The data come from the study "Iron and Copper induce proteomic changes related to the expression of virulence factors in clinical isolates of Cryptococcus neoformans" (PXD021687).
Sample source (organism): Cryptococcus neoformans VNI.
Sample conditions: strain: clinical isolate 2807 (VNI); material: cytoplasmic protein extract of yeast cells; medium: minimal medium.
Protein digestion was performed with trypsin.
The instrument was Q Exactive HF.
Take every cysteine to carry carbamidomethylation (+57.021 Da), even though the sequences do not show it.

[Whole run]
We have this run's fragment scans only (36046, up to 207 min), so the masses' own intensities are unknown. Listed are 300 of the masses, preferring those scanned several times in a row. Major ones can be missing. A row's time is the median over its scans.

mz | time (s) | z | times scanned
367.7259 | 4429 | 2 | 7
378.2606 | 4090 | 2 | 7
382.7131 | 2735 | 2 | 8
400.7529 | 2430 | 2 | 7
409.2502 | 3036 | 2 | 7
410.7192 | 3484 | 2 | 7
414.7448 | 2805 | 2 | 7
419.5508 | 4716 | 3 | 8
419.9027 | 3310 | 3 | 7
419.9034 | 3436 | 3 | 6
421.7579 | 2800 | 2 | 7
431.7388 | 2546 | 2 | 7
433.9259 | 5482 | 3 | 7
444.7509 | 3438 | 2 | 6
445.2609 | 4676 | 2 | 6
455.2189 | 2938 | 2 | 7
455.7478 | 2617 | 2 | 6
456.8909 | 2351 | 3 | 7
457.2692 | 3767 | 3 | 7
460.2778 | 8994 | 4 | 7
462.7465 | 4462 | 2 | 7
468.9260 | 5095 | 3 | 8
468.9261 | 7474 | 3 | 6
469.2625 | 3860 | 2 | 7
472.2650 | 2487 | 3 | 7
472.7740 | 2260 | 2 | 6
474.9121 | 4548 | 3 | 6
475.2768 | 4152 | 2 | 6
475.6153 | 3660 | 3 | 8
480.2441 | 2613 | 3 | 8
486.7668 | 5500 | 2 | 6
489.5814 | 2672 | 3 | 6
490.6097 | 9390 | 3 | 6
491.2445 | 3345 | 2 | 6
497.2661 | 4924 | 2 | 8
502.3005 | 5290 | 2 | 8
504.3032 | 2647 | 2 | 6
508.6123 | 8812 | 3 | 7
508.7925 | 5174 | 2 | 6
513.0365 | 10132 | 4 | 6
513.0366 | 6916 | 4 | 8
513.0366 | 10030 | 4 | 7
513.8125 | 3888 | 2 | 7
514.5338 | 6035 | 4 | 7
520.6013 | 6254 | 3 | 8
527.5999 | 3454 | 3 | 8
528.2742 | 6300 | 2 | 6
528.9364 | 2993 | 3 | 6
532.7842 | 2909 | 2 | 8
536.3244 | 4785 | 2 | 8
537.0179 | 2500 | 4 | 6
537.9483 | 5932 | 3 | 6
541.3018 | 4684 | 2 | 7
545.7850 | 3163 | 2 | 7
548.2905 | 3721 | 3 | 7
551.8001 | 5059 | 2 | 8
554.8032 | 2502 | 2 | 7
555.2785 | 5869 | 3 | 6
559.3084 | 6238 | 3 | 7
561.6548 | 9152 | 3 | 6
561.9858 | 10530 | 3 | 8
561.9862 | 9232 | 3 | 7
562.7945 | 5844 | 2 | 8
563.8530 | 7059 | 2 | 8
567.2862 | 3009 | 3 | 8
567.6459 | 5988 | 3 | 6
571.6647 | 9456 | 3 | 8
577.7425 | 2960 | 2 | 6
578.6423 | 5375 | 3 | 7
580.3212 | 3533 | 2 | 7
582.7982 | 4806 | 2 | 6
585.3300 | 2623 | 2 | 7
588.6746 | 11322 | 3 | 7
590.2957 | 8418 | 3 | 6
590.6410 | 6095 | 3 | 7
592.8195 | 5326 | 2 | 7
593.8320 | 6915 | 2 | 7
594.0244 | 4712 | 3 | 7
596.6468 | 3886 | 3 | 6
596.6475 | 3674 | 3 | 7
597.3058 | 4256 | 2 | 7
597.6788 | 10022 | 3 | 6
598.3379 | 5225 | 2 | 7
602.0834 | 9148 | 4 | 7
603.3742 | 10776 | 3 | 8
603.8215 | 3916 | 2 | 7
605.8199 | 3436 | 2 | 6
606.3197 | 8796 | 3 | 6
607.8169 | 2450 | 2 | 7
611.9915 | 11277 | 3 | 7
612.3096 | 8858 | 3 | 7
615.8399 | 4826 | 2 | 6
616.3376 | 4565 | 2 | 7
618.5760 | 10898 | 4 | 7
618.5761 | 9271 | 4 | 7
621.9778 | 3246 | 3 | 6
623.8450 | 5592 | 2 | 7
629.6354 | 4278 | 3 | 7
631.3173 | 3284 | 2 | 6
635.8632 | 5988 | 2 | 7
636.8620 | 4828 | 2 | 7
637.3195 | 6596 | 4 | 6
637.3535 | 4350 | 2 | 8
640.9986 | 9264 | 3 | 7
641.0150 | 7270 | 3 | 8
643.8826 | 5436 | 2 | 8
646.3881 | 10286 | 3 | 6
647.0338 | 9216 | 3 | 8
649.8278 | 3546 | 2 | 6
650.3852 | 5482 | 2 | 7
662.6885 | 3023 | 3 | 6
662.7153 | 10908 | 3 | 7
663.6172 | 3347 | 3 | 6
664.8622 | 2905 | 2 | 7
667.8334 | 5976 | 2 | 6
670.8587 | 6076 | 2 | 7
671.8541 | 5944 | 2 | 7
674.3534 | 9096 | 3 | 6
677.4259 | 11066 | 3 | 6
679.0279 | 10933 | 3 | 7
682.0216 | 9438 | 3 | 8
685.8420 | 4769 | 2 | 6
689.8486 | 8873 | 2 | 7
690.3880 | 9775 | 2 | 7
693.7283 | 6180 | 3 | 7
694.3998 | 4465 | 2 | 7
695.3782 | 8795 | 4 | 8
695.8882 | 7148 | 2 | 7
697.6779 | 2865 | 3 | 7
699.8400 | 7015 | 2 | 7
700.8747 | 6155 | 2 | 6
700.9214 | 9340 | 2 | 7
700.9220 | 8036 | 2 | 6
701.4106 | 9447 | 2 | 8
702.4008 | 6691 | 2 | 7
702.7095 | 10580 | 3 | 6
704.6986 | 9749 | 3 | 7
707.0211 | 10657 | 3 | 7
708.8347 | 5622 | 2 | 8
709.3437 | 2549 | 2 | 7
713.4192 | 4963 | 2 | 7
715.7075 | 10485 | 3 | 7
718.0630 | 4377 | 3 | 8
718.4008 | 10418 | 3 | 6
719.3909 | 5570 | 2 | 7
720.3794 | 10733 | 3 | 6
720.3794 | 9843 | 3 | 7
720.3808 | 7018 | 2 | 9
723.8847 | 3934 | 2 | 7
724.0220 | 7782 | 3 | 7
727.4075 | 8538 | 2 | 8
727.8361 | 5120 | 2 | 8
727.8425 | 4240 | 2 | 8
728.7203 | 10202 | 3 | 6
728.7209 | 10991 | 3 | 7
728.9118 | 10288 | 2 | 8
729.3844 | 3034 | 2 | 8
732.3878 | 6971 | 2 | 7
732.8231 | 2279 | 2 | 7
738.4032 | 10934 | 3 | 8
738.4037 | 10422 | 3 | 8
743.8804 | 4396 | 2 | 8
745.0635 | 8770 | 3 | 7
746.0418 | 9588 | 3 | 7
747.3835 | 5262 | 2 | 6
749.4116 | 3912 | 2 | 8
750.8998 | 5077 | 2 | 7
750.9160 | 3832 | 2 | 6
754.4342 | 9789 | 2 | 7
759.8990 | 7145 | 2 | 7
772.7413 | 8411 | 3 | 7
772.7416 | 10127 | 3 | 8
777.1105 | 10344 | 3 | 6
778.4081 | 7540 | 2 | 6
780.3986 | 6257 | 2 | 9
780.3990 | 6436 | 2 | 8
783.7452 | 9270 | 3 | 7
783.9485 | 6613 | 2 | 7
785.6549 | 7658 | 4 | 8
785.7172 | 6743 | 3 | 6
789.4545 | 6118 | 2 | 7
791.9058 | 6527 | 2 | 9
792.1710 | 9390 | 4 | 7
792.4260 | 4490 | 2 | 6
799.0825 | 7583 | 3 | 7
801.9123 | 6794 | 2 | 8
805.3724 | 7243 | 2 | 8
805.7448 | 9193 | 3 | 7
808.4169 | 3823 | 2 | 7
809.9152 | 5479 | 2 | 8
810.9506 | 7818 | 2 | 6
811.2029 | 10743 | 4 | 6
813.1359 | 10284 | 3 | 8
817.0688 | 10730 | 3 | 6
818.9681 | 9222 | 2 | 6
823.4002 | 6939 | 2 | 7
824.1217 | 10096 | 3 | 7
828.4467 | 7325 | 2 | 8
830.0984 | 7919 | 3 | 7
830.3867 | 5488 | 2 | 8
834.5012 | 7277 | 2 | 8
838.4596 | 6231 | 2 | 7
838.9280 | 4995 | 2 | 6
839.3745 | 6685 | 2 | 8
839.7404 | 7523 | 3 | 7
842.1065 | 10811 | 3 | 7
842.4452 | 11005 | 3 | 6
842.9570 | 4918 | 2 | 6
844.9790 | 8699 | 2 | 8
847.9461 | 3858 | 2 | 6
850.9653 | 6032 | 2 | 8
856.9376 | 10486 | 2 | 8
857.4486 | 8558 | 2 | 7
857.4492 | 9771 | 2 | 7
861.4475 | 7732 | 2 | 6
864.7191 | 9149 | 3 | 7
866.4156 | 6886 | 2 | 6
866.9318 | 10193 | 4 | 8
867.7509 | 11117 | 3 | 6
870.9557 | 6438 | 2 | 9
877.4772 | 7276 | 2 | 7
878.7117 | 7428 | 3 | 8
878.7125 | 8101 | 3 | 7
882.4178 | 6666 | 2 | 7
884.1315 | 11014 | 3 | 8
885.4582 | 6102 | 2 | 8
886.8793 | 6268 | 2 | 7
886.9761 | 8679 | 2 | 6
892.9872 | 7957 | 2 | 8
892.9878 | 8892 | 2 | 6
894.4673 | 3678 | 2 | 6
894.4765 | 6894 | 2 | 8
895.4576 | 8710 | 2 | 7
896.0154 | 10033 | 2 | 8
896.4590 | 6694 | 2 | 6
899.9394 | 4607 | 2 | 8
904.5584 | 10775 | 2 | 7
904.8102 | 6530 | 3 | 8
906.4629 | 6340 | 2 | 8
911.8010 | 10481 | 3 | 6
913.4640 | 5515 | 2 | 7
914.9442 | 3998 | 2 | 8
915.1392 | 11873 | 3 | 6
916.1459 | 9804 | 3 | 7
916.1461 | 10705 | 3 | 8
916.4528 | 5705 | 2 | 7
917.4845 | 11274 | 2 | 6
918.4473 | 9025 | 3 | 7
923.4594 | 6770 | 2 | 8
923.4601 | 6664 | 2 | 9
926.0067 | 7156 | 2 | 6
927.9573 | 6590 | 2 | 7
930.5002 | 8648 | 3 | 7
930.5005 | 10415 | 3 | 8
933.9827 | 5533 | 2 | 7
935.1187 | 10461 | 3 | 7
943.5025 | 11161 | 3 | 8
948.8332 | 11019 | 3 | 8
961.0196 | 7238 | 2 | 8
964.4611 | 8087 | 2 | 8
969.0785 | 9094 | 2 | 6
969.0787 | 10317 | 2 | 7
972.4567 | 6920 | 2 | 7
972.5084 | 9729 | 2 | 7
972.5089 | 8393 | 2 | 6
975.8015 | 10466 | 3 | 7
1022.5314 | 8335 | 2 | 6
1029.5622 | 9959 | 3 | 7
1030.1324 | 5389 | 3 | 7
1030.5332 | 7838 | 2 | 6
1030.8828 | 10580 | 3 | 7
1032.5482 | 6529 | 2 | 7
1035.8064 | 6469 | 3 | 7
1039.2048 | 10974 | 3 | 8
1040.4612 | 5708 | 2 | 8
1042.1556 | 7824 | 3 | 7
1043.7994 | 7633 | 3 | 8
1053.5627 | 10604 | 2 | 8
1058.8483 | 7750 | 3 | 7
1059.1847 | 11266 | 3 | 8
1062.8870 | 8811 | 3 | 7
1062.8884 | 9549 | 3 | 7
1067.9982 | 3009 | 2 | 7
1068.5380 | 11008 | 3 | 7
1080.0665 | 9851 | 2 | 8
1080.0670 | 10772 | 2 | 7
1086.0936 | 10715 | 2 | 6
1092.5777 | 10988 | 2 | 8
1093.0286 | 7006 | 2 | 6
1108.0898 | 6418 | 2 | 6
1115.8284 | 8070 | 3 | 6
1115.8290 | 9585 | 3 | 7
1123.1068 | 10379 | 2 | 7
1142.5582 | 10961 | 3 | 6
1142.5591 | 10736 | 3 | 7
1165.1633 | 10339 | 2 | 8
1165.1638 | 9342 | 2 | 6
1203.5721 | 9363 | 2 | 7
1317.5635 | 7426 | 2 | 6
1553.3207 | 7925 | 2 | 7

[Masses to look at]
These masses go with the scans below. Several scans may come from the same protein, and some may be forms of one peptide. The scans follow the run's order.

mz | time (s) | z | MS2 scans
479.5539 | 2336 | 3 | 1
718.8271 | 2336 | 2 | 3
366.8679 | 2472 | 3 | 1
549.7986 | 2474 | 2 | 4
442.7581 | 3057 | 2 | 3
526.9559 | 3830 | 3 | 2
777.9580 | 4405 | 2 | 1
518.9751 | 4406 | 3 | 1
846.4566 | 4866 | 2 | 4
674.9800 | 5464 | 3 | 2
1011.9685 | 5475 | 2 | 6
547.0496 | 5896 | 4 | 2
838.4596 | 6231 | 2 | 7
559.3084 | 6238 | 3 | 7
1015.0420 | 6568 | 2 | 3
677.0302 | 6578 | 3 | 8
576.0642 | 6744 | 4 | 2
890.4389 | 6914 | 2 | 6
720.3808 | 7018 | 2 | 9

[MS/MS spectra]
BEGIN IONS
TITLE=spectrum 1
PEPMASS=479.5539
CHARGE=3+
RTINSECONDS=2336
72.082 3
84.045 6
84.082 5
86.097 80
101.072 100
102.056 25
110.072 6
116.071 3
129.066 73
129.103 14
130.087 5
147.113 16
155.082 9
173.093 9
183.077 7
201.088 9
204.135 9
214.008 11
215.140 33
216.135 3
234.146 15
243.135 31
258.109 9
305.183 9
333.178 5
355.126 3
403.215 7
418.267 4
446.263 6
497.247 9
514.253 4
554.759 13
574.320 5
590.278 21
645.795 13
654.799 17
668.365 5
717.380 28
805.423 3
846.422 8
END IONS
Candidate: GAEADGMHSYLASK
Estimated confidence: 0.99
From: D-lactaldehyde dehydrogenase (CNAG_02182, J9VN11)
Assignments: immonium E-H2O at 84.045 | immonium K-NH3 at 84.082 | immonium L/I at 86.097 | a2 at 101.072 | immonium E at 102.056 | immonium H at 110.072 | b2 at 129.066 | y1-H2O at 129.103 | y1-NH3 at 130.087 | y1 at 147.113 | int. AE-CO at 173.093 | int. AE-H2O at 183.077 | int. AE at 201.088 | y2-H2O at 216.135 | y2 at 234.146 | b3 at 258.109 | y3 at 305.183 | y7^2 at 403.215 | y4 at 418.267 | y9^2 at 497.247 | y10^2 at 554.759 | y11^2 at 590.278 | y12-H2O^2 at 645.795 | y12^2 at 654.799 | y6 at 668.365 | y7 at 805.423

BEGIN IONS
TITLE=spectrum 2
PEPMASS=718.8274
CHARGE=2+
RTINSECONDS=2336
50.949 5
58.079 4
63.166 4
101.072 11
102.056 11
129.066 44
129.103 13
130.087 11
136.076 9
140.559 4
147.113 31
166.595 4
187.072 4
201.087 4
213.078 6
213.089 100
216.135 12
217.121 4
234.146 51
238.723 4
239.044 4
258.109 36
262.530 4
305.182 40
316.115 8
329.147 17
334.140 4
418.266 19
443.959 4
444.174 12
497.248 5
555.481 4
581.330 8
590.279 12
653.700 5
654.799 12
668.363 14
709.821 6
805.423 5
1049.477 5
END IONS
Same neutral mass as scan 1, at another charge and at about the same time. The peaks in common include that scan's y2, y3, y4, y6, y7, y9^2, y11^2 and y12^2.
Candidate: GAEADGMHSYLASK
Estimated confidence: 0.99
From: D-lactaldehyde dehydrogenase (CNAG_02182, J9VN11)
Assignments: a2 at 101.072 | immonium E at 102.056 | b2 at 129.066 | y1-H2O at 129.103 | y1-NH3 at 130.087 | immonium Y at 136.076 | y1 at 147.113 | int. AD at 187.072 | int. AE at 201.087 | y2-H2O at 216.135 | y2-NH3 at 217.121 | y2 at 234.146 | b3 at 258.109 | y3 at 305.182 | int. EAD at 316.115 | b4 at 329.147 | y4 at 418.266 | b5 at 444.174 | y9^2 at 497.248 | y5 at 581.330 | y11^2 at 590.279 | y12^2 at 654.799 | y6 at 668.363 | precursor-H2O^2 at 709.821 | y7 at 805.423

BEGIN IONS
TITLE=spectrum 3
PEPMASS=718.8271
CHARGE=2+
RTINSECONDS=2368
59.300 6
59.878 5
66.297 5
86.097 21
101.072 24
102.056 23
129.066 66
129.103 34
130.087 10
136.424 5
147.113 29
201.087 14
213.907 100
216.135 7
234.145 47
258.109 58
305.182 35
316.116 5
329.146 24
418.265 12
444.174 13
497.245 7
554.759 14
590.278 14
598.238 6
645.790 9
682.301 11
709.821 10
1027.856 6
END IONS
Same neutral mass as scan 1, in a different charge state. The peaks in common include that scan's b3, y1, y2, y3, y4, y9^2, y10^2 and y11^2.
Candidate: GAEADGMHSYLASK
Estimated confidence: 0.99
From: D-lactaldehyde dehydrogenase (CNAG_02182, J9VN11)
Assignments: immonium L/I at 86.097 | a2 at 101.072 | immonium E at 102.056 | b2 at 129.066 | y1-H2O at 129.103 | y1-NH3 at 130.087 | y1 at 147.113 | int. AE at 201.087 | y2-H2O at 216.135 | y2 at 234.145 | b3 at 258.109 | y3 at 305.182 | int. EAD at 316.116 | b4 at 329.146 | y4 at 418.265 | b5 at 444.174 | y9^2 at 497.245 | y10^2 at 554.759 | y11^2 at 590.278 | y12-H2O^2 at 645.790 | precursor-H2O^2 at 709.821

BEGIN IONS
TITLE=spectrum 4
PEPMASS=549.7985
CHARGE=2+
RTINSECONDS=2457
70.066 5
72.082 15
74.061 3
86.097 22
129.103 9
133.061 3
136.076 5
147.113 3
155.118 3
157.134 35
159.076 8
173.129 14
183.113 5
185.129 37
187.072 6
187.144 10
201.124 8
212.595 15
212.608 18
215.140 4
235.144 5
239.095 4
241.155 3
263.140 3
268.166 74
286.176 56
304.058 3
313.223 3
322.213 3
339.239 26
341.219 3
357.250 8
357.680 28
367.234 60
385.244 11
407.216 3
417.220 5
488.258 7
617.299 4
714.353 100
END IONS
Candidate: ALTVPEAGGQR
Estimated confidence: 0.99
From: D-lactaldehyde dehydrogenase (CNAG_02182, J9VN11)
Assignments: immonium P at 70.066 | immonium V at 72.082 | immonium T at 74.061 | immonium L/I at 86.097 | a2 at 157.134 | int. TV-CO at 173.129 | int. TV-H2O at 183.113 | b2 at 185.129 | int. LT-CO at 187.144 | int. TV at 201.124 | int. LT at 215.140 | b3-H2O at 268.166 | b3 at 286.176 | a4 at 357.250 | y7^2 at 357.680 | b4-H2O at 367.234 | b4 at 385.244 | y8^2 at 407.216 | y4 at 417.220 | y5 at 488.258 | y6 at 617.299 | y7 at 714.353

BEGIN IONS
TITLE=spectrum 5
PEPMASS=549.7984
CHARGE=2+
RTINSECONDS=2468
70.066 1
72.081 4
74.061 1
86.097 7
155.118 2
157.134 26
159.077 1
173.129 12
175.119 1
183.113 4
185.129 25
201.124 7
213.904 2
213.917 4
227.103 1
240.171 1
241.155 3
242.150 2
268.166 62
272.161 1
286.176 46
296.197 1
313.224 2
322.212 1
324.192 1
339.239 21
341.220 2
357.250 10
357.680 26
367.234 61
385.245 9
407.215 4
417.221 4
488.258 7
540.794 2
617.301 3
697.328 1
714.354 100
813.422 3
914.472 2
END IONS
The same precursor as scan 4 and at about the same time. Recurring here: that scan's b3, b4, y4, y5, y6, y7, y7^2 and y8^2.
Candidate: ALTVPEAGGQR
Estimated confidence: 0.99
From: D-lactaldehyde dehydrogenase (CNAG_02182, J9VN11)
Assignments: immonium P at 70.066 | immonium V at 72.081 | immonium T at 74.061 | immonium L/I at 86.097 | a2 at 157.134 | int. TV-CO at 173.129 | y1 at 175.119 | int. TV-H2O at 183.113 | b2 at 185.129 | int. TV at 201.124 | int. PE at 227.103 | b3-H2O at 268.166 | b3 at 286.176 | a4 at 357.250 | y7^2 at 357.680 | b4-H2O at 367.234 | b4 at 385.245 | y8^2 at 407.215 | y4 at 417.221 | y5 at 488.258 | precursor-H2O^2 at 540.794 | y6 at 617.301 | y7-NH3 at 697.328 | y7 at 714.354 | y8 at 813.422 | y9 at 914.472

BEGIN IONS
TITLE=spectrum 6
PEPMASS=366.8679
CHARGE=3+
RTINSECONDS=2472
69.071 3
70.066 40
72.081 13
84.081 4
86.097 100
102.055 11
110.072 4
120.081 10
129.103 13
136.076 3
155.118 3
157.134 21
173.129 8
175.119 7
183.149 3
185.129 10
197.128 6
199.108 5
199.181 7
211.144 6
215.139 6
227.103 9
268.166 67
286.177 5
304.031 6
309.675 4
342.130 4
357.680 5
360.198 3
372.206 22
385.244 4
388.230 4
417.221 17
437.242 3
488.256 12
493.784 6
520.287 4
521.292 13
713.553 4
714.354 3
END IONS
The same neutral mass as scan 5, at another charge and at about the same time. The peaks in common include that scan's b2, b3, b4, y1, y4, y5, y7 and y7^2.
Candidate: ALTVPEAGGQR
Estimated confidence: 0.99
From: D-lactaldehyde dehydrogenase (CNAG_02182, J9VN11)
Assignments: immonium P at 70.066 | immonium V at 72.081 | immonium L/I at 86.097 | immonium E at 102.055 | a2 at 157.134 | y1 at 175.119 | b2 at 185.129 | int. VP at 197.128 | int. PE-CO at 199.108 | int. LT at 215.139 | int. PE at 227.103 | b3-H2O at 268.166 | b3 at 286.177 | y7^2 at 357.680 | y3 at 360.198 | b4 at 385.244 | y4 at 417.221 | y5 at 488.256 | y7 at 714.354

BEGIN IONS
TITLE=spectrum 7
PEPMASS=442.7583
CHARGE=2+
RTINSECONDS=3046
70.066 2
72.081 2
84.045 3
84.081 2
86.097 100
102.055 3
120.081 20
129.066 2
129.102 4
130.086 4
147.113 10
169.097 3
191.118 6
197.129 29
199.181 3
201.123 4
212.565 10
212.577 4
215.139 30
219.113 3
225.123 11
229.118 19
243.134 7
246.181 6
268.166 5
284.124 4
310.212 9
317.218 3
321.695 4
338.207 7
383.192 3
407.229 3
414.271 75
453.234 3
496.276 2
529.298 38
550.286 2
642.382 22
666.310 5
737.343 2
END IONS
Candidate: ELIDPAVK
Estimated confidence: 0.99
From: D-lactaldehyde dehydrogenase (CNAG_02182, J9VN11)
Assignments: immonium P at 70.066 | immonium V at 72.081 | immonium E-H2O at 84.045 | immonium K-NH3 at 84.081 | immonium L/I at 86.097 | a1 at 102.055 | y1-H2O at 129.102 | y1-NH3 at 130.086 | y1 at 147.113 | int. PA at 169.097 | int. ID-CO at 201.123 | a2 at 215.139 | b2-H2O at 225.123 | int. ID at 229.118 | b2 at 243.134 | y2 at 246.181 | int. PAV at 268.166 | int. DPA at 284.124 | y3 at 317.218 | y6^2 at 321.695 | b3-H2O at 338.207 | int. DPAV at 383.192 | y4 at 414.271 | b4-H2O at 453.234 | y5 at 529.298 | b5-H2O at 550.286 | y6 at 642.382

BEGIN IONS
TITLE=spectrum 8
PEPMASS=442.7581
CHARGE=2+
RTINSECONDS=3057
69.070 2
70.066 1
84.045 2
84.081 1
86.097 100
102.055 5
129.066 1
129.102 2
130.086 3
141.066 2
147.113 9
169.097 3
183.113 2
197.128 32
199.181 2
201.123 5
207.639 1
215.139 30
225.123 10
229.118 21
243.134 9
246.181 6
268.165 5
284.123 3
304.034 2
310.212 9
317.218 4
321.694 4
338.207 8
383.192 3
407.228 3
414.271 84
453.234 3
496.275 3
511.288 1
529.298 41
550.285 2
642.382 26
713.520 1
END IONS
The same precursor as scan 7 and at about the same time. Recurring here: scan 7's b2, y1, y2, y3, y4, y5, y6 and y6^2.
Candidate: ELIDPAVK
Estimated confidence: 0.99
From: D-lactaldehyde dehydrogenase (CNAG_02182, J9VN11)
Assignments: immonium P at 70.066 | immonium E-H2O at 84.045 | immonium K-NH3 at 84.081 | immonium L/I at 86.097 | a1 at 102.055 | y1-H2O at 129.102 | y1-NH3 at 130.086 | y1 at 147.113 | int. PA at 169.097 | int. ID-CO at 201.123 | y4^2 at 207.639 | a2 at 215.139 | b2-H2O at 225.123 | int. ID at 229.118 | b2 at 243.134 | y2 at 246.181 | int. PAV at 268.165 | int. DPA at 284.123 | y3 at 317.218 | y6^2 at 321.694 | b3-H2O at 338.207 | int. DPAV at 383.192 | y4 at 414.271 | b4-H2O at 453.234 | y5-H2O at 511.288 | y5 at 529.298 | b5-H2O at 550.285 | y6 at 642.382

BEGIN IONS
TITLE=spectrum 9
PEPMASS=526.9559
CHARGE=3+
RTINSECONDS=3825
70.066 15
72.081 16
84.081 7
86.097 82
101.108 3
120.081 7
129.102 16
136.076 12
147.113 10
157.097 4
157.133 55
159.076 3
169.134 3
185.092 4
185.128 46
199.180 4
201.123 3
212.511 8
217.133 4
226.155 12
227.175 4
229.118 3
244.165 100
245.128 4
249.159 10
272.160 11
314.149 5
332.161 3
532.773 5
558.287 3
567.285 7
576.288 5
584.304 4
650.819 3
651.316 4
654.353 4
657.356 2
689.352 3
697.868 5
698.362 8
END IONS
Candidate: LASPFYVTNVKDPK
Estimated confidence: 0.45
From: D-lactaldehyde dehydrogenase (CNAG_02182, J9VN11), if the peptide is right
Assignments: immonium P at 70.066 | immonium V at 72.081 | immonium K-NH3 at 84.081 | immonium L/I at 86.097 | immonium K at 101.108 | immonium F at 120.081 | y1-H2O at 129.102 | immonium Y at 136.076 | y1 at 147.113 | int. SP-CO at 157.097 | a2 at 157.133 | int. AS at 159.076 | int. SP at 185.092 | b2 at 185.128 | int. VT at 201.123 | int. PF-CO at 217.133 | y2-H2O at 226.155 | y2 at 244.165 | int. PF at 245.128 | b3 at 272.160 | int. SPF-H2O at 314.149 | int. SPF at 332.161 | y11^2 at 654.353 | y12-NH3^2 at 689.352 | y12^2 at 697.868

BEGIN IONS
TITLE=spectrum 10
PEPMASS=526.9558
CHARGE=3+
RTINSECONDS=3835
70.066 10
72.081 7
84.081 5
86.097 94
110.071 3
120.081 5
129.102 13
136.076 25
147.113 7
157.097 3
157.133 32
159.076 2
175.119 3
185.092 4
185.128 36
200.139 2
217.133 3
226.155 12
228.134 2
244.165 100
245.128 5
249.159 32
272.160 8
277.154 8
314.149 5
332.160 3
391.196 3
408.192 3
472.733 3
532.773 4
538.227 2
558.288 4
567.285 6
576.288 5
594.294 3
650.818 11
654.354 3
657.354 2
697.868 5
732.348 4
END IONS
Candidate: LASPFYVTNVKDPK
Estimated confidence: 0.50
From: D-lactaldehyde dehydrogenase (CNAG_02182, J9VN11), if the peptide is right
Assignments: immonium P at 70.066 | immonium V at 72.081 | immonium K-NH3 at 84.081 | immonium L/I at 86.097 | immonium F at 120.081 | y1-H2O at 129.102 | immonium Y at 136.076 | y1 at 147.113 | int. SP-CO at 157.097 | a2 at 157.133 | int. AS at 159.076 | int. SP at 185.092 | b2 at 185.128 | int. PF-CO at 217.133 | y2-H2O at 226.155 | y2 at 244.165 | int. PF at 245.128 | b3 at 272.160 | int. SPF-H2O at 314.149 | int. SPF at 332.160 | int. PFY at 408.192 | y11^2 at 654.354 | y12^2 at 697.868

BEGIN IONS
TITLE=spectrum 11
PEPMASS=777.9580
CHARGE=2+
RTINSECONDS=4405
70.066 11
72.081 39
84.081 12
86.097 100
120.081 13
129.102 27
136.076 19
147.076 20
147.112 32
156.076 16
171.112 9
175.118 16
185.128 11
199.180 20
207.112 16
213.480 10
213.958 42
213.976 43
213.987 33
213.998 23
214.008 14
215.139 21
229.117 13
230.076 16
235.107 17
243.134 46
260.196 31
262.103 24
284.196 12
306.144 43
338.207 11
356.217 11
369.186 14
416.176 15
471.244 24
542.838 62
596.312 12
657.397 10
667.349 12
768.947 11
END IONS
Relative to scan 8, this peptide measures about 670.40 Da heavier. Recurring here: that scan's b2 and y1. Shifted by that mass, divided by the ion's charge: that scan's y4^2 to 542.838 (y11^2 here).
Candidate: ELIDPAVKGTTGILK
Estimated confidence: 0.90
From: D-lactaldehyde dehydrogenase (CNAG_02182, J9VN11)
Assignments: immonium P at 70.066 | immonium V at 72.081 | immonium K-NH3 at 84.081 | immonium L/I at 86.097 | y1-H2O at 129.102 | y1 at 147.112 | int. AV at 171.112 | a2 at 215.139 | int. ID at 229.117 | b2 at 243.134 | y2 at 260.196 | int. GIL at 284.196 | b3-H2O at 338.207 | b3 at 356.217 | b4 at 471.244 | y11^2 at 542.838 | precursor-H2O^2 at 768.947

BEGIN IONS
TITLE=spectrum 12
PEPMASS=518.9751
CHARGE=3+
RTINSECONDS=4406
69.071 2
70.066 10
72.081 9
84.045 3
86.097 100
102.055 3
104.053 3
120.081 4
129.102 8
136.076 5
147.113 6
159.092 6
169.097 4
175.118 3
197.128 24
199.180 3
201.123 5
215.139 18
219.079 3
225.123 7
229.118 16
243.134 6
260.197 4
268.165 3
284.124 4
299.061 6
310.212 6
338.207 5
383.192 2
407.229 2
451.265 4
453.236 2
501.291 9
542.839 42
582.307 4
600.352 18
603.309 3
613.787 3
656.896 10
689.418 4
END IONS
The same neutral mass as scan 11, at another charge and at about the same time. The peaks in common include scan 11's b2, y1, y2 and y11^2.
Candidate: ELIDPAVKGTTGILK
Estimated confidence: 0.90
From: D-lactaldehyde dehydrogenase (CNAG_02182, J9VN11)
Assignments: immonium P at 70.066 | immonium V at 72.081 | immonium E-H2O at 84.045 | immonium L/I at 86.097 | a1 at 102.055 | y1-H2O at 129.102 | y1 at 147.113 | int. PA at 169.097 | int. ID-CO at 201.123 | a2 at 215.139 | b2-H2O at 225.123 | int. ID at 229.118 | b2 at 243.134 | y2 at 260.197 | int. PAV at 268.165 | int. DPA at 284.124 | b3-H2O at 338.207 | int. DPAV at 383.192 | b4-H2O at 453.236 | y11^2 at 542.839 | y12^2 at 600.352 | y13^2 at 656.896 | y7 at 689.418

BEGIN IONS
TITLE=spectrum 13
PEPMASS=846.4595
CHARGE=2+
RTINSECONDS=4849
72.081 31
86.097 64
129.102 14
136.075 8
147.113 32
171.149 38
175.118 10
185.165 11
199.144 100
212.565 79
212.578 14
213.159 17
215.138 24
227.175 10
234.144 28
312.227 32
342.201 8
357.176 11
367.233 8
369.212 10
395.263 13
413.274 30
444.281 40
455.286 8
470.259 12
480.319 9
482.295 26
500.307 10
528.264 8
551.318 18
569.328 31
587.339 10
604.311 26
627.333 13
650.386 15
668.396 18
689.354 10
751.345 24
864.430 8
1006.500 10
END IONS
Candidate: VVITSSVAAIM(ox)CPISK
Estimated confidence: 0.99
From: D-lactaldehyde dehydrogenase (CNAG_02182, J9VN11)
Assignments: immonium V at 72.081 | immonium L/I at 86.097 | y1-H2O at 129.102 | y1 at 147.113 | a2 at 171.149 | int. VI-CO at 185.165 | b2 at 199.144 | int. VI at 213.159 | int. IT at 215.138 | y2 at 234.144 | b3 at 312.227 | b4-H2O at 395.263 | b4 at 413.274 | y4 at 444.281 | b5-H2O at 482.295 | b5 at 500.307 | b6-H2O at 569.328 | b6 at 587.339 | y5 at 604.311 | b7-H2O at 668.396 | y6 at 751.345 | y7 at 864.430 | y9 at 1006.500

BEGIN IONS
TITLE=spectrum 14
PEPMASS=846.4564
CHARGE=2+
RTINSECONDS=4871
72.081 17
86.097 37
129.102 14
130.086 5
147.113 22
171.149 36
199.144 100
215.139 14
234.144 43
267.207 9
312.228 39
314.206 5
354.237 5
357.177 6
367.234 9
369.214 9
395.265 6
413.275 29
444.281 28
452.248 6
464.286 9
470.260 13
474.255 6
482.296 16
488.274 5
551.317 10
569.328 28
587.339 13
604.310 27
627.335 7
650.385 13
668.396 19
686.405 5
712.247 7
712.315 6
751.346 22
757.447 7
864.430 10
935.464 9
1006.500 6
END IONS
The same precursor as scan 13 and at about the same time. Shared peaks include that scan's b6, y1, y2, y4, y5, y6, y7 and y9.
Candidate: VVITSSVAAIM(ox)CPISK
Estimated confidence: 0.99
From: D-lactaldehyde dehydrogenase (CNAG_02182, J9VN11)
Assignments: immonium V at 72.081 | immonium L/I at 86.097 | y1-H2O at 129.102 | y1-NH3 at 130.086 | y1 at 147.113 | a2 at 171.149 | b2 at 199.144 | int. IT at 215.139 | y2 at 234.144 | b3 at 312.228 | int. VIT at 314.206 | b4-H2O at 395.265 | b4 at 413.275 | y4 at 444.281 | b5-H2O at 482.296 | b6-H2O at 569.328 | b6 at 587.339 | y5 at 604.310 | b7-H2O at 668.396 | b7 at 686.405 | y6 at 751.346 | b8 at 757.447 | y7 at 864.430 | y8 at 935.464 | y9 at 1006.500

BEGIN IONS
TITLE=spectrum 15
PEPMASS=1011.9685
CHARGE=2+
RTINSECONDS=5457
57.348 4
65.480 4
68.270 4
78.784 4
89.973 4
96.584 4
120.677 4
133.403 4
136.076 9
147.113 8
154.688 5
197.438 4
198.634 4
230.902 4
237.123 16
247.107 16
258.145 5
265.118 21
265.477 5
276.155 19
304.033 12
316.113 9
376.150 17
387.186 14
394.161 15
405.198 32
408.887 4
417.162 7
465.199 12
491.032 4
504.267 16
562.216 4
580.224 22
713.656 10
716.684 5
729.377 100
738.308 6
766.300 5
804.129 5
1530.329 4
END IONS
Candidate: YTEADWNVDSIPQVEEK
Estimated confidence: 0.99
From: D-lactaldehyde dehydrogenase (CNAG_02182, J9VN11)
Assignments: immonium Y at 136.076 | y1 at 147.113 | a2 at 237.123 | b2-H2O at 247.107 | y2-H2O at 258.145 | b2 at 265.118 | y2 at 276.155 | int. EAD at 316.113 | b3-H2O at 376.150 | y3-H2O at 387.186 | b3 at 394.161 | y3 at 405.198 | int. TEAD at 417.162 | b4 at 465.199 | y4 at 504.267 | b5-H2O at 562.216 | b5 at 580.224 | y6 at 729.377 | a6 at 738.308 | b6 at 766.300

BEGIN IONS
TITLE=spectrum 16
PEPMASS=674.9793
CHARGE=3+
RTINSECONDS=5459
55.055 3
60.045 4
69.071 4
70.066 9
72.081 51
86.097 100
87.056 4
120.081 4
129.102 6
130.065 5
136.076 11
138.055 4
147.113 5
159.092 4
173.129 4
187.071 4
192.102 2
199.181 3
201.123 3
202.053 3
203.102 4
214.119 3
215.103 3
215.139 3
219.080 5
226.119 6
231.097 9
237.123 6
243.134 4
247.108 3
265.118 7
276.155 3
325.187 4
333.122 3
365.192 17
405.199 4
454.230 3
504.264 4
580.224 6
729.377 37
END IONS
The same neutral mass as scan 15, at another charge and at about the same time. The peaks in common include scan 15's b2, b5, y1, y2, y3, y4 and y6.
Candidate: YTEADWNVDSIPQVEEK
Estimated confidence: 0.90
From: D-lactaldehyde dehydrogenase (CNAG_02182, J9VN11)
Assignments: immonium S at 60.045 | immonium P at 70.066 | immonium V at 72.081 | immonium L/I at 86.097 | immonium N at 87.056 | y1-H2O at 129.102 | immonium Y at 136.076 | y1 at 147.113 | immonium W at 159.092 | int. SI-CO at 173.129 | int. AD at 187.071 | int. SI at 201.123 | y3^2 at 203.102 | int. NV at 214.119 | int. VD at 215.103 | int. PQ at 226.119 | int. TE at 231.097 | a2 at 237.123 | b2-H2O at 247.108 | b2 at 265.118 | y2 at 276.155 | int. PQV at 325.187 | y6^2 at 365.192 | y3 at 405.199 | int. PQVE at 454.230 | y4 at 504.264 | b5 at 580.224 | y6 at 729.377

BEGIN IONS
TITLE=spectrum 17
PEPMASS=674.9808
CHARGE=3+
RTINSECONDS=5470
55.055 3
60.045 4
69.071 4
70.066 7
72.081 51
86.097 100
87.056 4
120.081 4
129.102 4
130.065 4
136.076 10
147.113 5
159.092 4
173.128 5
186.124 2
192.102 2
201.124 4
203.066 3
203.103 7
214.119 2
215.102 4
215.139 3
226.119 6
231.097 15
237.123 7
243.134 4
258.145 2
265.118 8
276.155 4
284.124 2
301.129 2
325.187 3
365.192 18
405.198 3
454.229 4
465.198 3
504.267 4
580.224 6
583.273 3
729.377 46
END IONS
The same neutral mass as scan 15, at another charge and at about the same time. Shared peaks include that scan's b2, b4, b5, y1, y2, y3, y4 and y6.
Candidate: YTEADWNVDSIPQVEEK
Estimated confidence: 0.99
From: D-lactaldehyde dehydrogenase (CNAG_02182, J9VN11)
Assignments: immonium S at 60.045 | immonium P at 70.066 | immonium V at 72.081 | immonium L/I at 86.097 | immonium N at 87.056 | y1-H2O at 129.102 | immonium Y at 136.076 | y1 at 147.113 | immonium W at 159.092 | int. SI-CO at 173.128 | int. NV-CO at 186.124 | int. SI at 201.124 | int. DS at 203.066 | y3^2 at 203.103 | int. NV at 214.119 | int. VD at 215.102 | int. PQ at 226.119 | int. TE at 231.097 | a2 at 237.123 | y2-H2O at 258.145 | b2 at 265.118 | y2 at 276.155 | int. WN at 301.129 | int. PQV at 325.187 | y6^2 at 365.192 | y3 at 405.198 | int. PQVE at 454.229 | b4 at 465.198 | y4 at 504.267 | b5 at 580.224 | int. PQVEE at 583.273 | y6 at 729.377

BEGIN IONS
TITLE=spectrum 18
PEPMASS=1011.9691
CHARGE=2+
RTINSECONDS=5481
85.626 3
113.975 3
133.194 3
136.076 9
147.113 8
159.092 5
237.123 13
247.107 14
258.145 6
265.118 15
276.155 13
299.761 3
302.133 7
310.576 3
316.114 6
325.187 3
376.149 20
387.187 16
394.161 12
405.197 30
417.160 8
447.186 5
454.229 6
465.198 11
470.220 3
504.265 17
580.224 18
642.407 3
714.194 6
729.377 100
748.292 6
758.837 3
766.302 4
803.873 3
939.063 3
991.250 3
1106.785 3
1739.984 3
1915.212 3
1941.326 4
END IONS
Same precursor as scan 15 and at about the same time. Shared peaks include that scan's b4, b5, b6, y1, y2, y3, y4 and y6.
Candidate: YTEADWNVDSIPQVEEK
Estimated confidence: 0.99
From: D-lactaldehyde dehydrogenase (CNAG_02182, J9VN11)
Assignments: immonium Y at 136.076 | y1 at 147.113 | immonium W at 159.092 | a2 at 237.123 | b2-H2O at 247.107 | y2-H2O at 258.145 | b2 at 265.118 | y2 at 276.155 | int. TEA at 302.133 | int. EAD at 316.114 | int. PQV at 325.187 | b3-H2O at 376.149 | y3-H2O at 387.187 | b3 at 394.161 | y3 at 405.197 | int. TEAD at 417.160 | b4-H2O at 447.186 | int. PQVE at 454.229 | b4 at 465.198 | y4 at 504.265 | b5 at 580.224 | y6 at 729.377 | b6-H2O at 748.292 | b6 at 766.302

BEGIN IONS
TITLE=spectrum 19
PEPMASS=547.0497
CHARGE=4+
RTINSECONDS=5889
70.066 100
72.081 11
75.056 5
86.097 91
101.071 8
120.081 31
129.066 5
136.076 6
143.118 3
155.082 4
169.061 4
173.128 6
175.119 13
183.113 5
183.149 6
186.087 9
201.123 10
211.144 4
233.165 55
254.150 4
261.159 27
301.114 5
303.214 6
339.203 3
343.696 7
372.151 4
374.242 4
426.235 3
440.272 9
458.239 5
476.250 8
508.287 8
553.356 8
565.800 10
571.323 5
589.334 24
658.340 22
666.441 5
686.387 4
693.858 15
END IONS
Candidate: FIISAGPLAGQDYADILHKR
Estimated confidence: 0.99
From: D-lactaldehyde dehydrogenase (CNAG_02182, J9VN11)
Assignments: immonium P at 70.066 | immonium L/I at 86.097 | immonium Q at 101.071 | immonium F at 120.081 | int. AG at 129.066 | immonium Y at 136.076 | int. GP at 155.082 | int. IS-CO at 173.128 | y1 at 175.119 | int. IS-H2O at 183.113 | int. PL-CO at 183.149 | int. GQ at 186.087 | int. IS at 201.123 | int. PL at 211.144 | a2 at 233.165 | b2 at 261.159 | int. GQD at 301.114 | y2 at 303.214 | int. AGPL at 339.203 | int. AGQD at 372.151 | b3 at 374.242 | y3 at 440.272 | y8^2 at 508.287 | y4 at 553.356 | y9^2 at 565.800 | b6-H2O at 571.323 | b6 at 589.334 | y11^2 at 658.340 | y5 at 666.441 | b7 at 686.387 | y12^2 at 693.858

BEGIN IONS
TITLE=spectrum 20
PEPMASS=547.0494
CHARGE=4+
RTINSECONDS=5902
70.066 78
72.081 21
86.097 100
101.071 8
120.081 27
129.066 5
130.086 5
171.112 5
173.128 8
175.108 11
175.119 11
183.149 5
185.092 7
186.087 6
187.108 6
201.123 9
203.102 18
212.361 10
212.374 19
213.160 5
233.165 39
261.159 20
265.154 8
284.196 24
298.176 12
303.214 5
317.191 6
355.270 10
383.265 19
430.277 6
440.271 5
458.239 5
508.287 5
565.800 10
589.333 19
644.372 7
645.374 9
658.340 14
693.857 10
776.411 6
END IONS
The same precursor as scan 19 and at about the same time. The peaks in common include that scan's b6, y1, y2, y3, y8^2, y9^2, y11^2 and y12^2.
Candidate: FIISAGPLAGQDYADILHKR
Estimated confidence: 0.90
From: D-lactaldehyde dehydrogenase (CNAG_02182, J9VN11)
Assignments: immonium P at 70.066 | immonium L/I at 86.097 | immonium Q at 101.071 | immonium F at 120.081 | int. AG at 129.066 | int. IS-CO at 173.128 | y1 at 175.119 | int. GQ at 186.087 | int. IS at 201.123 | a2 at 233.165 | b2 at 261.159 | y2 at 303.214 | y3 at 440.271 | y8^2 at 508.287 | y9^2 at 565.800 | b6 at 589.333 | y11^2 at 658.340 | y12^2 at 693.857

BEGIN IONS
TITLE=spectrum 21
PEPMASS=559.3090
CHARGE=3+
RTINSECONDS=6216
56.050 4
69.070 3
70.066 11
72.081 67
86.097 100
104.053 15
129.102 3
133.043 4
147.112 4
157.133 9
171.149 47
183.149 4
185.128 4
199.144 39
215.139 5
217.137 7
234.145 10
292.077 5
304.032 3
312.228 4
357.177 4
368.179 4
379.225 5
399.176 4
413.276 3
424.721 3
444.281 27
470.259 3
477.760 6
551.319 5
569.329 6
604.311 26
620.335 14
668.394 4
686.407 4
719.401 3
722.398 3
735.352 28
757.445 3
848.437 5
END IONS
Compared with scan 14, the neutral mass is about 15.99 Da lighter. Shared peaks include that scan's b3, b4, b7, b8, y1, y2, y4 and y5. Shifted by that mass: scan 14's y6 to 735.352, y7 to 848.437.
Candidate: VVITSSVAAIMCPISK
Estimated confidence: 0.99
From: D-lactaldehyde dehydrogenase (CNAG_02182, J9VN11)
Assignments: immonium P at 70.066 | immonium V at 72.081 | immonium L/I at 86.097 | immonium M at 104.053 | y1-H2O at 129.102 | immonium C(cam) at 133.043 | y1 at 147.112 | int. AI-CO at 157.133 | a2 at 171.149 | int. AI at 185.128 | b2 at 199.144 | int. IT at 215.139 | y2 at 234.145 | int. MC at 292.077 | b3 at 312.228 | y6^2 at 368.179 | b4 at 413.276 | y7^2 at 424.721 | y4 at 444.281 | b6-H2O at 569.329 | y5 at 604.311 | b7-H2O at 668.394 | b7 at 686.407 | y6 at 735.352 | b8 at 757.445 | y7 at 848.437

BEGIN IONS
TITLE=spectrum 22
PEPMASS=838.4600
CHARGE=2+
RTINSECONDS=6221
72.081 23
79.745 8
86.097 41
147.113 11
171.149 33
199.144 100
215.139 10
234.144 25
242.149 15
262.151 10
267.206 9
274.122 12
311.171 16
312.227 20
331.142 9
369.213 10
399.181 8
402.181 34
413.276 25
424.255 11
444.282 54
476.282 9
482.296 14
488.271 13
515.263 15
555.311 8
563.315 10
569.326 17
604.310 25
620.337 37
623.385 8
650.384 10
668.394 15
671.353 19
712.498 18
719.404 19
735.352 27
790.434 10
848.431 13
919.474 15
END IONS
Same neutral mass as scan 21, at another charge and at about the same time. Shared peaks include scan 21's b3, b4, y1, y2, y4, y5, y6 and y7.
Candidate: VVITSSVAAIMCPISK
Estimated confidence: 0.99
From: D-lactaldehyde dehydrogenase (CNAG_02182, J9VN11)
Assignments: immonium V at 72.081 | immonium L/I at 86.097 | y1 at 147.113 | a2 at 171.149 | b2 at 199.144 | int. IT at 215.139 | y2 at 234.144 | int. VAA at 242.149 | b3 at 312.227 | b4 at 413.276 | y4 at 444.282 | b5-H2O at 482.296 | b6-H2O at 569.326 | y5 at 604.310 | b7-H2O at 668.394 | y6 at 735.352 | y7 at 848.431 | y8 at 919.474

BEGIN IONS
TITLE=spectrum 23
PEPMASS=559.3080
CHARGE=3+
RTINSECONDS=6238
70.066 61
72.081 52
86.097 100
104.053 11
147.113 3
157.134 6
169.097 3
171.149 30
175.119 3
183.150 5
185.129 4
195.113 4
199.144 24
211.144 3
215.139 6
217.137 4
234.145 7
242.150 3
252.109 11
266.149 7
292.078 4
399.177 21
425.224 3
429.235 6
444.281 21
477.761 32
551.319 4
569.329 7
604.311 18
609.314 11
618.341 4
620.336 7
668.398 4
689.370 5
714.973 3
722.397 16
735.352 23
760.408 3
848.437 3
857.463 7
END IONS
Same precursor as scan 21 and at about the same time. The peaks in common include that scan's b2, y1, y2, y4, y5, y6 and y7.
Candidate: VVITSSVAAIMCPISK
Estimated confidence: 0.90
From: D-lactaldehyde dehydrogenase (CNAG_02182, J9VN11)
Assignments: immonium P at 70.066 | immonium V at 72.081 | immonium L/I at 86.097 | immonium M at 104.053 | y1 at 147.113 | int. AI-CO at 157.134 | a2 at 171.149 | int. PI-CO at 183.150 | int. AI at 185.129 | b2 at 199.144 | int. PI at 211.144 | int. IT at 215.139 | y2 at 234.145 | int. VAA at 242.150 | int. MC at 292.078 | y4 at 444.281 | b6-H2O at 569.329 | y5 at 604.311 | b7-H2O at 668.398 | y6 at 735.352 | y7 at 848.437
Probably co-isolated: NHFPLLPPAASAWVR (3+), giving y1 at 175.119 | b2 at 252.109 | b3 at 399.177 | b5 at 609.314 | y6 at 689.370 | b6 at 722.397 | y7 at 760.408 | y8 at 857.463

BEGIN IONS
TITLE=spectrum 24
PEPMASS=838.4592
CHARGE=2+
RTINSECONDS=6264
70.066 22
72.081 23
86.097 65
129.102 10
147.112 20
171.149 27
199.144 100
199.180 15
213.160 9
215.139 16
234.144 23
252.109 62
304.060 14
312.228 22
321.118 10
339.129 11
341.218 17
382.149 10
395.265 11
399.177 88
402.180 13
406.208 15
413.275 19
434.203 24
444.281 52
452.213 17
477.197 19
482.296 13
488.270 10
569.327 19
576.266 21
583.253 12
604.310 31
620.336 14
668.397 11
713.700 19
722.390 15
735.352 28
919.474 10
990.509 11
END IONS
The same neutral mass as scan 21, in a different charge state. The peaks in common include that scan's b2, b3, b4, y1, y2, y4, y5 and y6.
Candidate: VVITSSVAAIMCPISK
Estimated confidence: 0.99
From: D-lactaldehyde dehydrogenase (CNAG_02182, J9VN11)
Assignments: immonium P at 70.066 | immonium V at 72.081 | immonium L/I at 86.097 | y1-H2O at 129.102 | y1 at 147.112 | a2 at 171.149 | b2 at 199.144 | int. VI at 213.160 | int. IT at 215.139 | y2 at 234.144 | b3 at 312.228 | b4-H2O at 395.265 | b4 at 413.275 | y4 at 444.281 | b5-H2O at 482.296 | b6-H2O at 569.327 | y5 at 604.310 | b7-H2O at 668.397 | y6 at 735.352 | y8 at 919.474 | y9 at 990.509

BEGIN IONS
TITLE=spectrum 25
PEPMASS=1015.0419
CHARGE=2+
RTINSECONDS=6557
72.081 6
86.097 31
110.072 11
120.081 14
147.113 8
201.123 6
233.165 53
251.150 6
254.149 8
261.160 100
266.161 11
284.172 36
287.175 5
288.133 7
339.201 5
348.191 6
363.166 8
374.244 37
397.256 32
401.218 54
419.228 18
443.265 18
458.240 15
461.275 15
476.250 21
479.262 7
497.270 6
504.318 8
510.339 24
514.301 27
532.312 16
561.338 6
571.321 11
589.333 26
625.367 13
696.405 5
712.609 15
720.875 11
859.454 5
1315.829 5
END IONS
Compared with scan 20, this peptide measures about 156.10 Da lighter. The peaks in common include that scan's b2 and b6. Shifted by that mass: scan 20's y2 to 147.113 (y1 here), y3 to 284.172 (y2 here).
Candidate: FIISAGPLAGQDYADILHK
Estimated confidence: 0.99
From: D-lactaldehyde dehydrogenase (CNAG_02182, J9VN11)
Assignments: immonium L/I at 86.097 | immonium H at 110.072 | immonium F at 120.081 | y1 at 147.113 | int. IS at 201.123 | a2 at 233.165 | int. LH at 251.150 | b2 at 261.160 | y2-H2O at 266.161 | y2 at 284.172 | int. AGPL at 339.201 | b3 at 374.244 | y3 at 397.256 | b4-H2O at 443.265 | b4 at 461.275 | int. DILH at 479.262 | a5 at 504.318 | y4 at 510.339 | b5-H2O at 514.301 | b5 at 532.312 | a6 at 561.338 | b6-H2O at 571.321 | b6 at 589.333 | y5 at 625.367 | y6 at 696.405 | y13^2 at 720.875

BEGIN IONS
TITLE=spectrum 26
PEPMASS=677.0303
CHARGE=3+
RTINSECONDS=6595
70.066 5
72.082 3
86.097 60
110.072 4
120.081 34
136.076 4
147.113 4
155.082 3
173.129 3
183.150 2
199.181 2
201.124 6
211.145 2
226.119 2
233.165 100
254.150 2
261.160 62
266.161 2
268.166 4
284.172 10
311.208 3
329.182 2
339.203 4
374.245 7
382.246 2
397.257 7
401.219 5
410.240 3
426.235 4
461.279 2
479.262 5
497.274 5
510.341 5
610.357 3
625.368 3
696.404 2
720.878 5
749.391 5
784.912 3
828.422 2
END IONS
The same neutral mass as scan 25, at another charge. Shared peaks include scan 25's b4, y1, y2, y3, y4, y5, y6 and y13^2.
Candidate: FIISAGPLAGQDYADILHK
Estimated confidence: 0.99
From: D-lactaldehyde dehydrogenase (CNAG_02182, J9VN11)
Assignments: immonium P at 70.066 | immonium L/I at 86.097 | immonium H at 110.072 | immonium F at 120.081 | immonium Y at 136.076 | y1 at 147.113 | int. GP at 155.082 | int. IS-CO at 173.129 | int. PL-CO at 183.150 | int. IS at 201.124 | int. PL at 211.145 | int. AGP at 226.119 | a2 at 233.165 | b2 at 261.160 | y2-H2O at 266.161 | int. GPL at 268.166 | y2 at 284.172 | int. ISAG at 329.182 | int. AGPL at 339.203 | b3 at 374.245 | y3 at 397.257 | b4 at 461.279 | int. DILH at 479.262 | y4 at 510.341 | y5 at 625.368 | y6 at 696.404 | y13^2 at 720.878 | y14^2 at 749.391 | y15^2 at 784.912 | y16^2 at 828.422

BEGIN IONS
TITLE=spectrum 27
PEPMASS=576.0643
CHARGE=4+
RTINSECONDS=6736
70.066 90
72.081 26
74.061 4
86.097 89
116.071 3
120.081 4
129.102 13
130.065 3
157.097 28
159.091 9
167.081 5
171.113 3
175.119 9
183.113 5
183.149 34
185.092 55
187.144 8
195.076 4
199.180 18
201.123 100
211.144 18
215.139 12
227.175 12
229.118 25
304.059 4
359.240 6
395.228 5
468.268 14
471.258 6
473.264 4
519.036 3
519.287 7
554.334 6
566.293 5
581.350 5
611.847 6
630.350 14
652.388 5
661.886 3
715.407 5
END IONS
Candidate: DLPSPIGNWVDVKEVALGHVR
Estimated confidence: 0.90
From: D-lactaldehyde dehydrogenase (CNAG_02182, J9VN11)
Assignments: immonium P at 70.066 | immonium V at 72.081 | immonium L/I at 86.097 | int. PS-CO at 157.097 | immonium W at 159.091 | int. PS-H2O at 167.081 | int. IG at 171.113 | y1 at 175.119 | int. LP-CO at 183.149 | int. PS at 185.092 | a2 at 201.123 | int. LP at 211.144 | b2 at 229.118 | int. LPSP at 395.228 | y4 at 468.268 | y19^4 at 519.036 | y19^4 M+1 at 519.287 | y10^2 at 554.334 | int. PSPIGN at 566.293 | y5 at 581.350 | y11^2 at 611.847 | y17^3 at 630.350 | y6 at 652.388

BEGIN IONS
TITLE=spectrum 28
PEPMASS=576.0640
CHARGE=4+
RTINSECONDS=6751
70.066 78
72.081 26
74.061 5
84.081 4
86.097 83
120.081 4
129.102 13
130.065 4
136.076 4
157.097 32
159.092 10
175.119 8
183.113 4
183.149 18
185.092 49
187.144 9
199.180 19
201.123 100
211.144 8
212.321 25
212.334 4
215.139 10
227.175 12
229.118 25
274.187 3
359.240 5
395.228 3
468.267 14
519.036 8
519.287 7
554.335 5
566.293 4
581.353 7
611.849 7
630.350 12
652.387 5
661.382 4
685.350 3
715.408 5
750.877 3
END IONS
Same precursor as scan 27 and at about the same time. The peaks in common include that scan's y1, y4, y5, y6, y10^2, y11^2, y17^3 and y19^4.
Candidate: DLPSPIGNWVDVKEVALGHVR
Estimated confidence: 0.99
From: D-lactaldehyde dehydrogenase (CNAG_02182, J9VN11)
Assignments: immonium P at 70.066 | immonium V at 72.081 | immonium K-NH3 at 84.081 | immonium L/I at 86.097 | int. PS-CO at 157.097 | immonium W at 159.092 | y1 at 175.119 | int. LP-CO at 183.149 | int. PS at 185.092 | a2 at 201.123 | int. LP at 211.144 | b2 at 229.118 | y2 at 274.187 | int. LPSP at 395.228 | y4 at 468.267 | y19^4 at 519.036 | y19^4 M+1 at 519.287 | y10^2 at 554.335 | int. PSPIGN at 566.293 | y5 at 581.353 | y11^2 at 611.849 | y17^3 at 630.350 | y6 at 652.387 | y12^2 at 661.382

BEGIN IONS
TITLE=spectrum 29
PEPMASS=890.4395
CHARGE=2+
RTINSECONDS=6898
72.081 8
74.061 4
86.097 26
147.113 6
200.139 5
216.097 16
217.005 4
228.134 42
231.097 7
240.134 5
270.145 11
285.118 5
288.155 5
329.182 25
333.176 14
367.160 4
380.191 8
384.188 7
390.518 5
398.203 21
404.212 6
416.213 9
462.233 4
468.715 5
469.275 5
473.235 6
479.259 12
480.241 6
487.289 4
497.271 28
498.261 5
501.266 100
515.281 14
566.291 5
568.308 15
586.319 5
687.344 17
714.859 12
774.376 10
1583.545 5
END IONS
Candidate: LNTSVASFWSWPAGEK
Estimated confidence: 0.99
From: D-lactaldehyde dehydrogenase (CNAG_02182, J9VN11)
Assignments: immonium V at 72.081 | immonium T at 74.061 | immonium L/I at 86.097 | y1 at 147.113 | a2 at 200.139 | int. NT at 216.097 | b2 at 228.134 | int. TSV-H2O at 270.145 | int. TSV at 288.155 | b3 at 329.182 | y3 at 333.176 | b4-H2O at 398.203 | y4 at 404.212 | b4 at 416.213 | a5 at 487.289 | b5-H2O at 497.271 | y5 at 501.266 | b5 at 515.281 | b6-H2O at 568.308 | b6 at 586.319 | y6 at 687.344 | y7 at 774.376

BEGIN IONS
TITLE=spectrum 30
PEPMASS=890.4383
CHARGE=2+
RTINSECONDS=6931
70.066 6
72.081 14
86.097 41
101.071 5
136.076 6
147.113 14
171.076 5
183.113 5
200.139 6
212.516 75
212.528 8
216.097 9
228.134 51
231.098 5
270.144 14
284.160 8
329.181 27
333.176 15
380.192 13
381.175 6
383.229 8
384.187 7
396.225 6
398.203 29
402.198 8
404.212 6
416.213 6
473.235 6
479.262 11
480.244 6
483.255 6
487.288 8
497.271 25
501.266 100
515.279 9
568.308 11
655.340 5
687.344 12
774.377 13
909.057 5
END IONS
The same precursor as scan 29. The peaks in common include scan 29's b4, b5, y1, y3, y4, y5, y6 and y7.
Candidate: LNTSVASFWSWPAGEK
Estimated confidence: 0.99
From: D-lactaldehyde dehydrogenase (CNAG_02182, J9VN11)
Assignments: immonium P at 70.066 | immonium V at 72.081 | immonium L/I at 86.097 | y1 at 147.113 | a2 at 200.139 | int. NT at 216.097 | b2 at 228.134 | b3 at 329.181 | y3 at 333.176 | b4-H2O at 398.203 | int. NTSV at 402.198 | y4 at 404.212 | b4 at 416.213 | y5-H2O at 483.255 | a5 at 487.288 | b5-H2O at 497.271 | y5 at 501.266 | b5 at 515.279 | b6-H2O at 568.308 | b7-H2O at 655.340 | y6 at 687.344 | y7 at 774.377

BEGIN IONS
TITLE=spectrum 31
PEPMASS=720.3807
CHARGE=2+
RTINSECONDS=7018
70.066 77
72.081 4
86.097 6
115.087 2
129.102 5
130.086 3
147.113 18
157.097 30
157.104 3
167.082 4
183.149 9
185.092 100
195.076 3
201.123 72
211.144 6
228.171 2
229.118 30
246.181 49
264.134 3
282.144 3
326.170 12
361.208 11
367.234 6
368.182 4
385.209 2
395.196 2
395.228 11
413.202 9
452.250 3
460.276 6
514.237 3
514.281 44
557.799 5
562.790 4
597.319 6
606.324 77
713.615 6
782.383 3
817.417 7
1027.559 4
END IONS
Candidate: DLPSPIGNWVDVK
Estimated confidence: 0.99
From: D-lactaldehyde dehydrogenase (CNAG_02182, J9VN11)
Assignments: immonium P at 70.066 | immonium V at 72.081 | immonium L/I at 86.097 | y1-H2O at 129.102 | y1-NH3 at 130.086 | y1 at 147.113 | int. PS-CO at 157.097 | int. PS-H2O at 167.082 | int. LP-CO at 183.149 | int. PS at 185.092 | a2 at 201.123 | int. LP at 211.144 | y2-H2O at 228.171 | b2 at 229.118 | y2 at 246.181 | int. PSP-H2O at 264.134 | int. PSP at 282.144 | b3 at 326.170 | y3 at 361.208 | a4 at 385.209 | b4-H2O at 395.196 | int. LPSP at 395.228 | b4 at 413.202 | int. PSPIG at 452.250 | y4 at 460.276 | y9^2 at 514.281 | y10^2 at 557.799 | y11-H2O^2 at 597.319 | y11^2 at 606.324 | y7 at 817.417 | y9 at 1027.559

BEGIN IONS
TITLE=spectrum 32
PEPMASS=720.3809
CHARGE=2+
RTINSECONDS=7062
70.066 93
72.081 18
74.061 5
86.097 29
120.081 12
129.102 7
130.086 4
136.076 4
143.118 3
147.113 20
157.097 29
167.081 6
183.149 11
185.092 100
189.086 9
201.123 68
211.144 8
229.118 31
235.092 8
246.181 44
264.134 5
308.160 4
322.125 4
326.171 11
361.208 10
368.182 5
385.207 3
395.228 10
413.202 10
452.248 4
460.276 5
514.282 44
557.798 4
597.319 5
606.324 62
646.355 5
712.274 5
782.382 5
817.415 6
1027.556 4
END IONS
Same precursor as scan 31. The peaks in common include that scan's y2, y3, y4, y7, y9, y9^2, y10^2 and y11^2.
Candidate: DLPSPIGNWVDVK
Estimated confidence: 0.99
From: D-lactaldehyde dehydrogenase (CNAG_02182, J9VN11)
Assignments: immonium P at 70.066 | immonium V at 72.081 | immonium L/I at 86.097 | y1-H2O at 129.102 | y1-NH3 at 130.086 | y1 at 147.113 | int. PS-CO at 157.097 | int. PS-H2O at 167.081 | int. LP-CO at 183.149 | int. PS at 185.092 | a2 at 201.123 | int. LP at 211.144 | b2 at 229.118 | y2 at 246.181 | b3-H2O at 308.160 | b3 at 326.171 | y3 at 361.208 | a4 at 385.207 | int. LPSP at 395.228 | b4 at 413.202 | int. PSPIG at 452.248 | y4 at 460.276 | y9^2 at 514.282 | y10^2 at 557.798 | y11-H2O^2 at 597.319 | y11^2 at 606.324 | y5 at 646.355 | y7 at 817.415 | y9 at 1027.556

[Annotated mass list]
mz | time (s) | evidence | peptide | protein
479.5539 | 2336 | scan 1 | GAEADGMHSYLASK | D-lactaldehyde dehydrogenase (J9VN11)
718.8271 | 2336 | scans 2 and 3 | GAEADGMHSYLASK | D-lactaldehyde dehydrogenase (J9VN11)
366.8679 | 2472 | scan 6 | ALTVPEAGGQR | D-lactaldehyde dehydrogenase (J9VN11)
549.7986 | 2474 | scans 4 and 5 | ALTVPEAGGQR | D-lactaldehyde dehydrogenase (J9VN11)
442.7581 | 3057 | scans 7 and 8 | ELIDPAVK | D-lactaldehyde dehydrogenase (J9VN11)
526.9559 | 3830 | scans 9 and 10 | LASPFYVTNVKDPK (only a guess) | D-lactaldehyde dehydrogenase (J9VN11), if the peptide is right
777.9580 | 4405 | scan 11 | ELIDPAVKGTTGILK | D-lactaldehyde dehydrogenase (J9VN11)
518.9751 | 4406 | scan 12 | ELIDPAVKGTTGILK | D-lactaldehyde dehydrogenase (J9VN11)
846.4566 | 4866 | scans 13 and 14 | VVITSSVAAIM(ox)CPISK | D-lactaldehyde dehydrogenase (J9VN11)
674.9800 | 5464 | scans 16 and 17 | YTEADWNVDSIPQVEEK | D-lactaldehyde dehydrogenase (J9VN11)
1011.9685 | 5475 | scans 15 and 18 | YTEADWNVDSIPQVEEK | D-lactaldehyde dehydrogenase (J9VN11)
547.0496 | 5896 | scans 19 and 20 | FIISAGPLAGQDYADILHKR | D-lactaldehyde dehydrogenase (J9VN11)
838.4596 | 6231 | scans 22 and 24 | VVITSSVAAIMCPISK | D-lactaldehyde dehydrogenase (J9VN11)
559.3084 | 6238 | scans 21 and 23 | VVITSSVAAIMCPISK | D-lactaldehyde dehydrogenase (J9VN11)
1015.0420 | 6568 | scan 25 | FIISAGPLAGQDYADILHK | D-lactaldehyde dehydrogenase (J9VN11)
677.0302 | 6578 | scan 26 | FIISAGPLAGQDYADILHK | D-lactaldehyde dehydrogenase (J9VN11)
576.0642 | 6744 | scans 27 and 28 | DLPSPIGNWVDVKEVALGHVR | D-lactaldehyde dehydrogenase (J9VN11)
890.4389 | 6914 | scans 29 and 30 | LNTSVASFWSWPAGEK | D-lactaldehyde dehydrogenase (J9VN11)
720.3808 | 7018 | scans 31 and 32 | DLPSPIGNWVDVK | D-lactaldehyde dehydrogenase (J9VN11)

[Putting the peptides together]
- Scans 1, 2, 3, 4, 5, 6, 7, 8, 11, 12, 13, 14, 15, 16, 17, 18, 19, 20, 21, 22, 23, 24, 25, 26, 27, 28, 29, 30, 31 and 32: 11 peptides of D-lactaldehyde dehydrogenase (CNAG_02182, J9VN11). These scans cover residues 98-112, 124-139, 145-175, 217-232 and 236-287 of its 346 residues. Scans 9 and 10 may belong here too.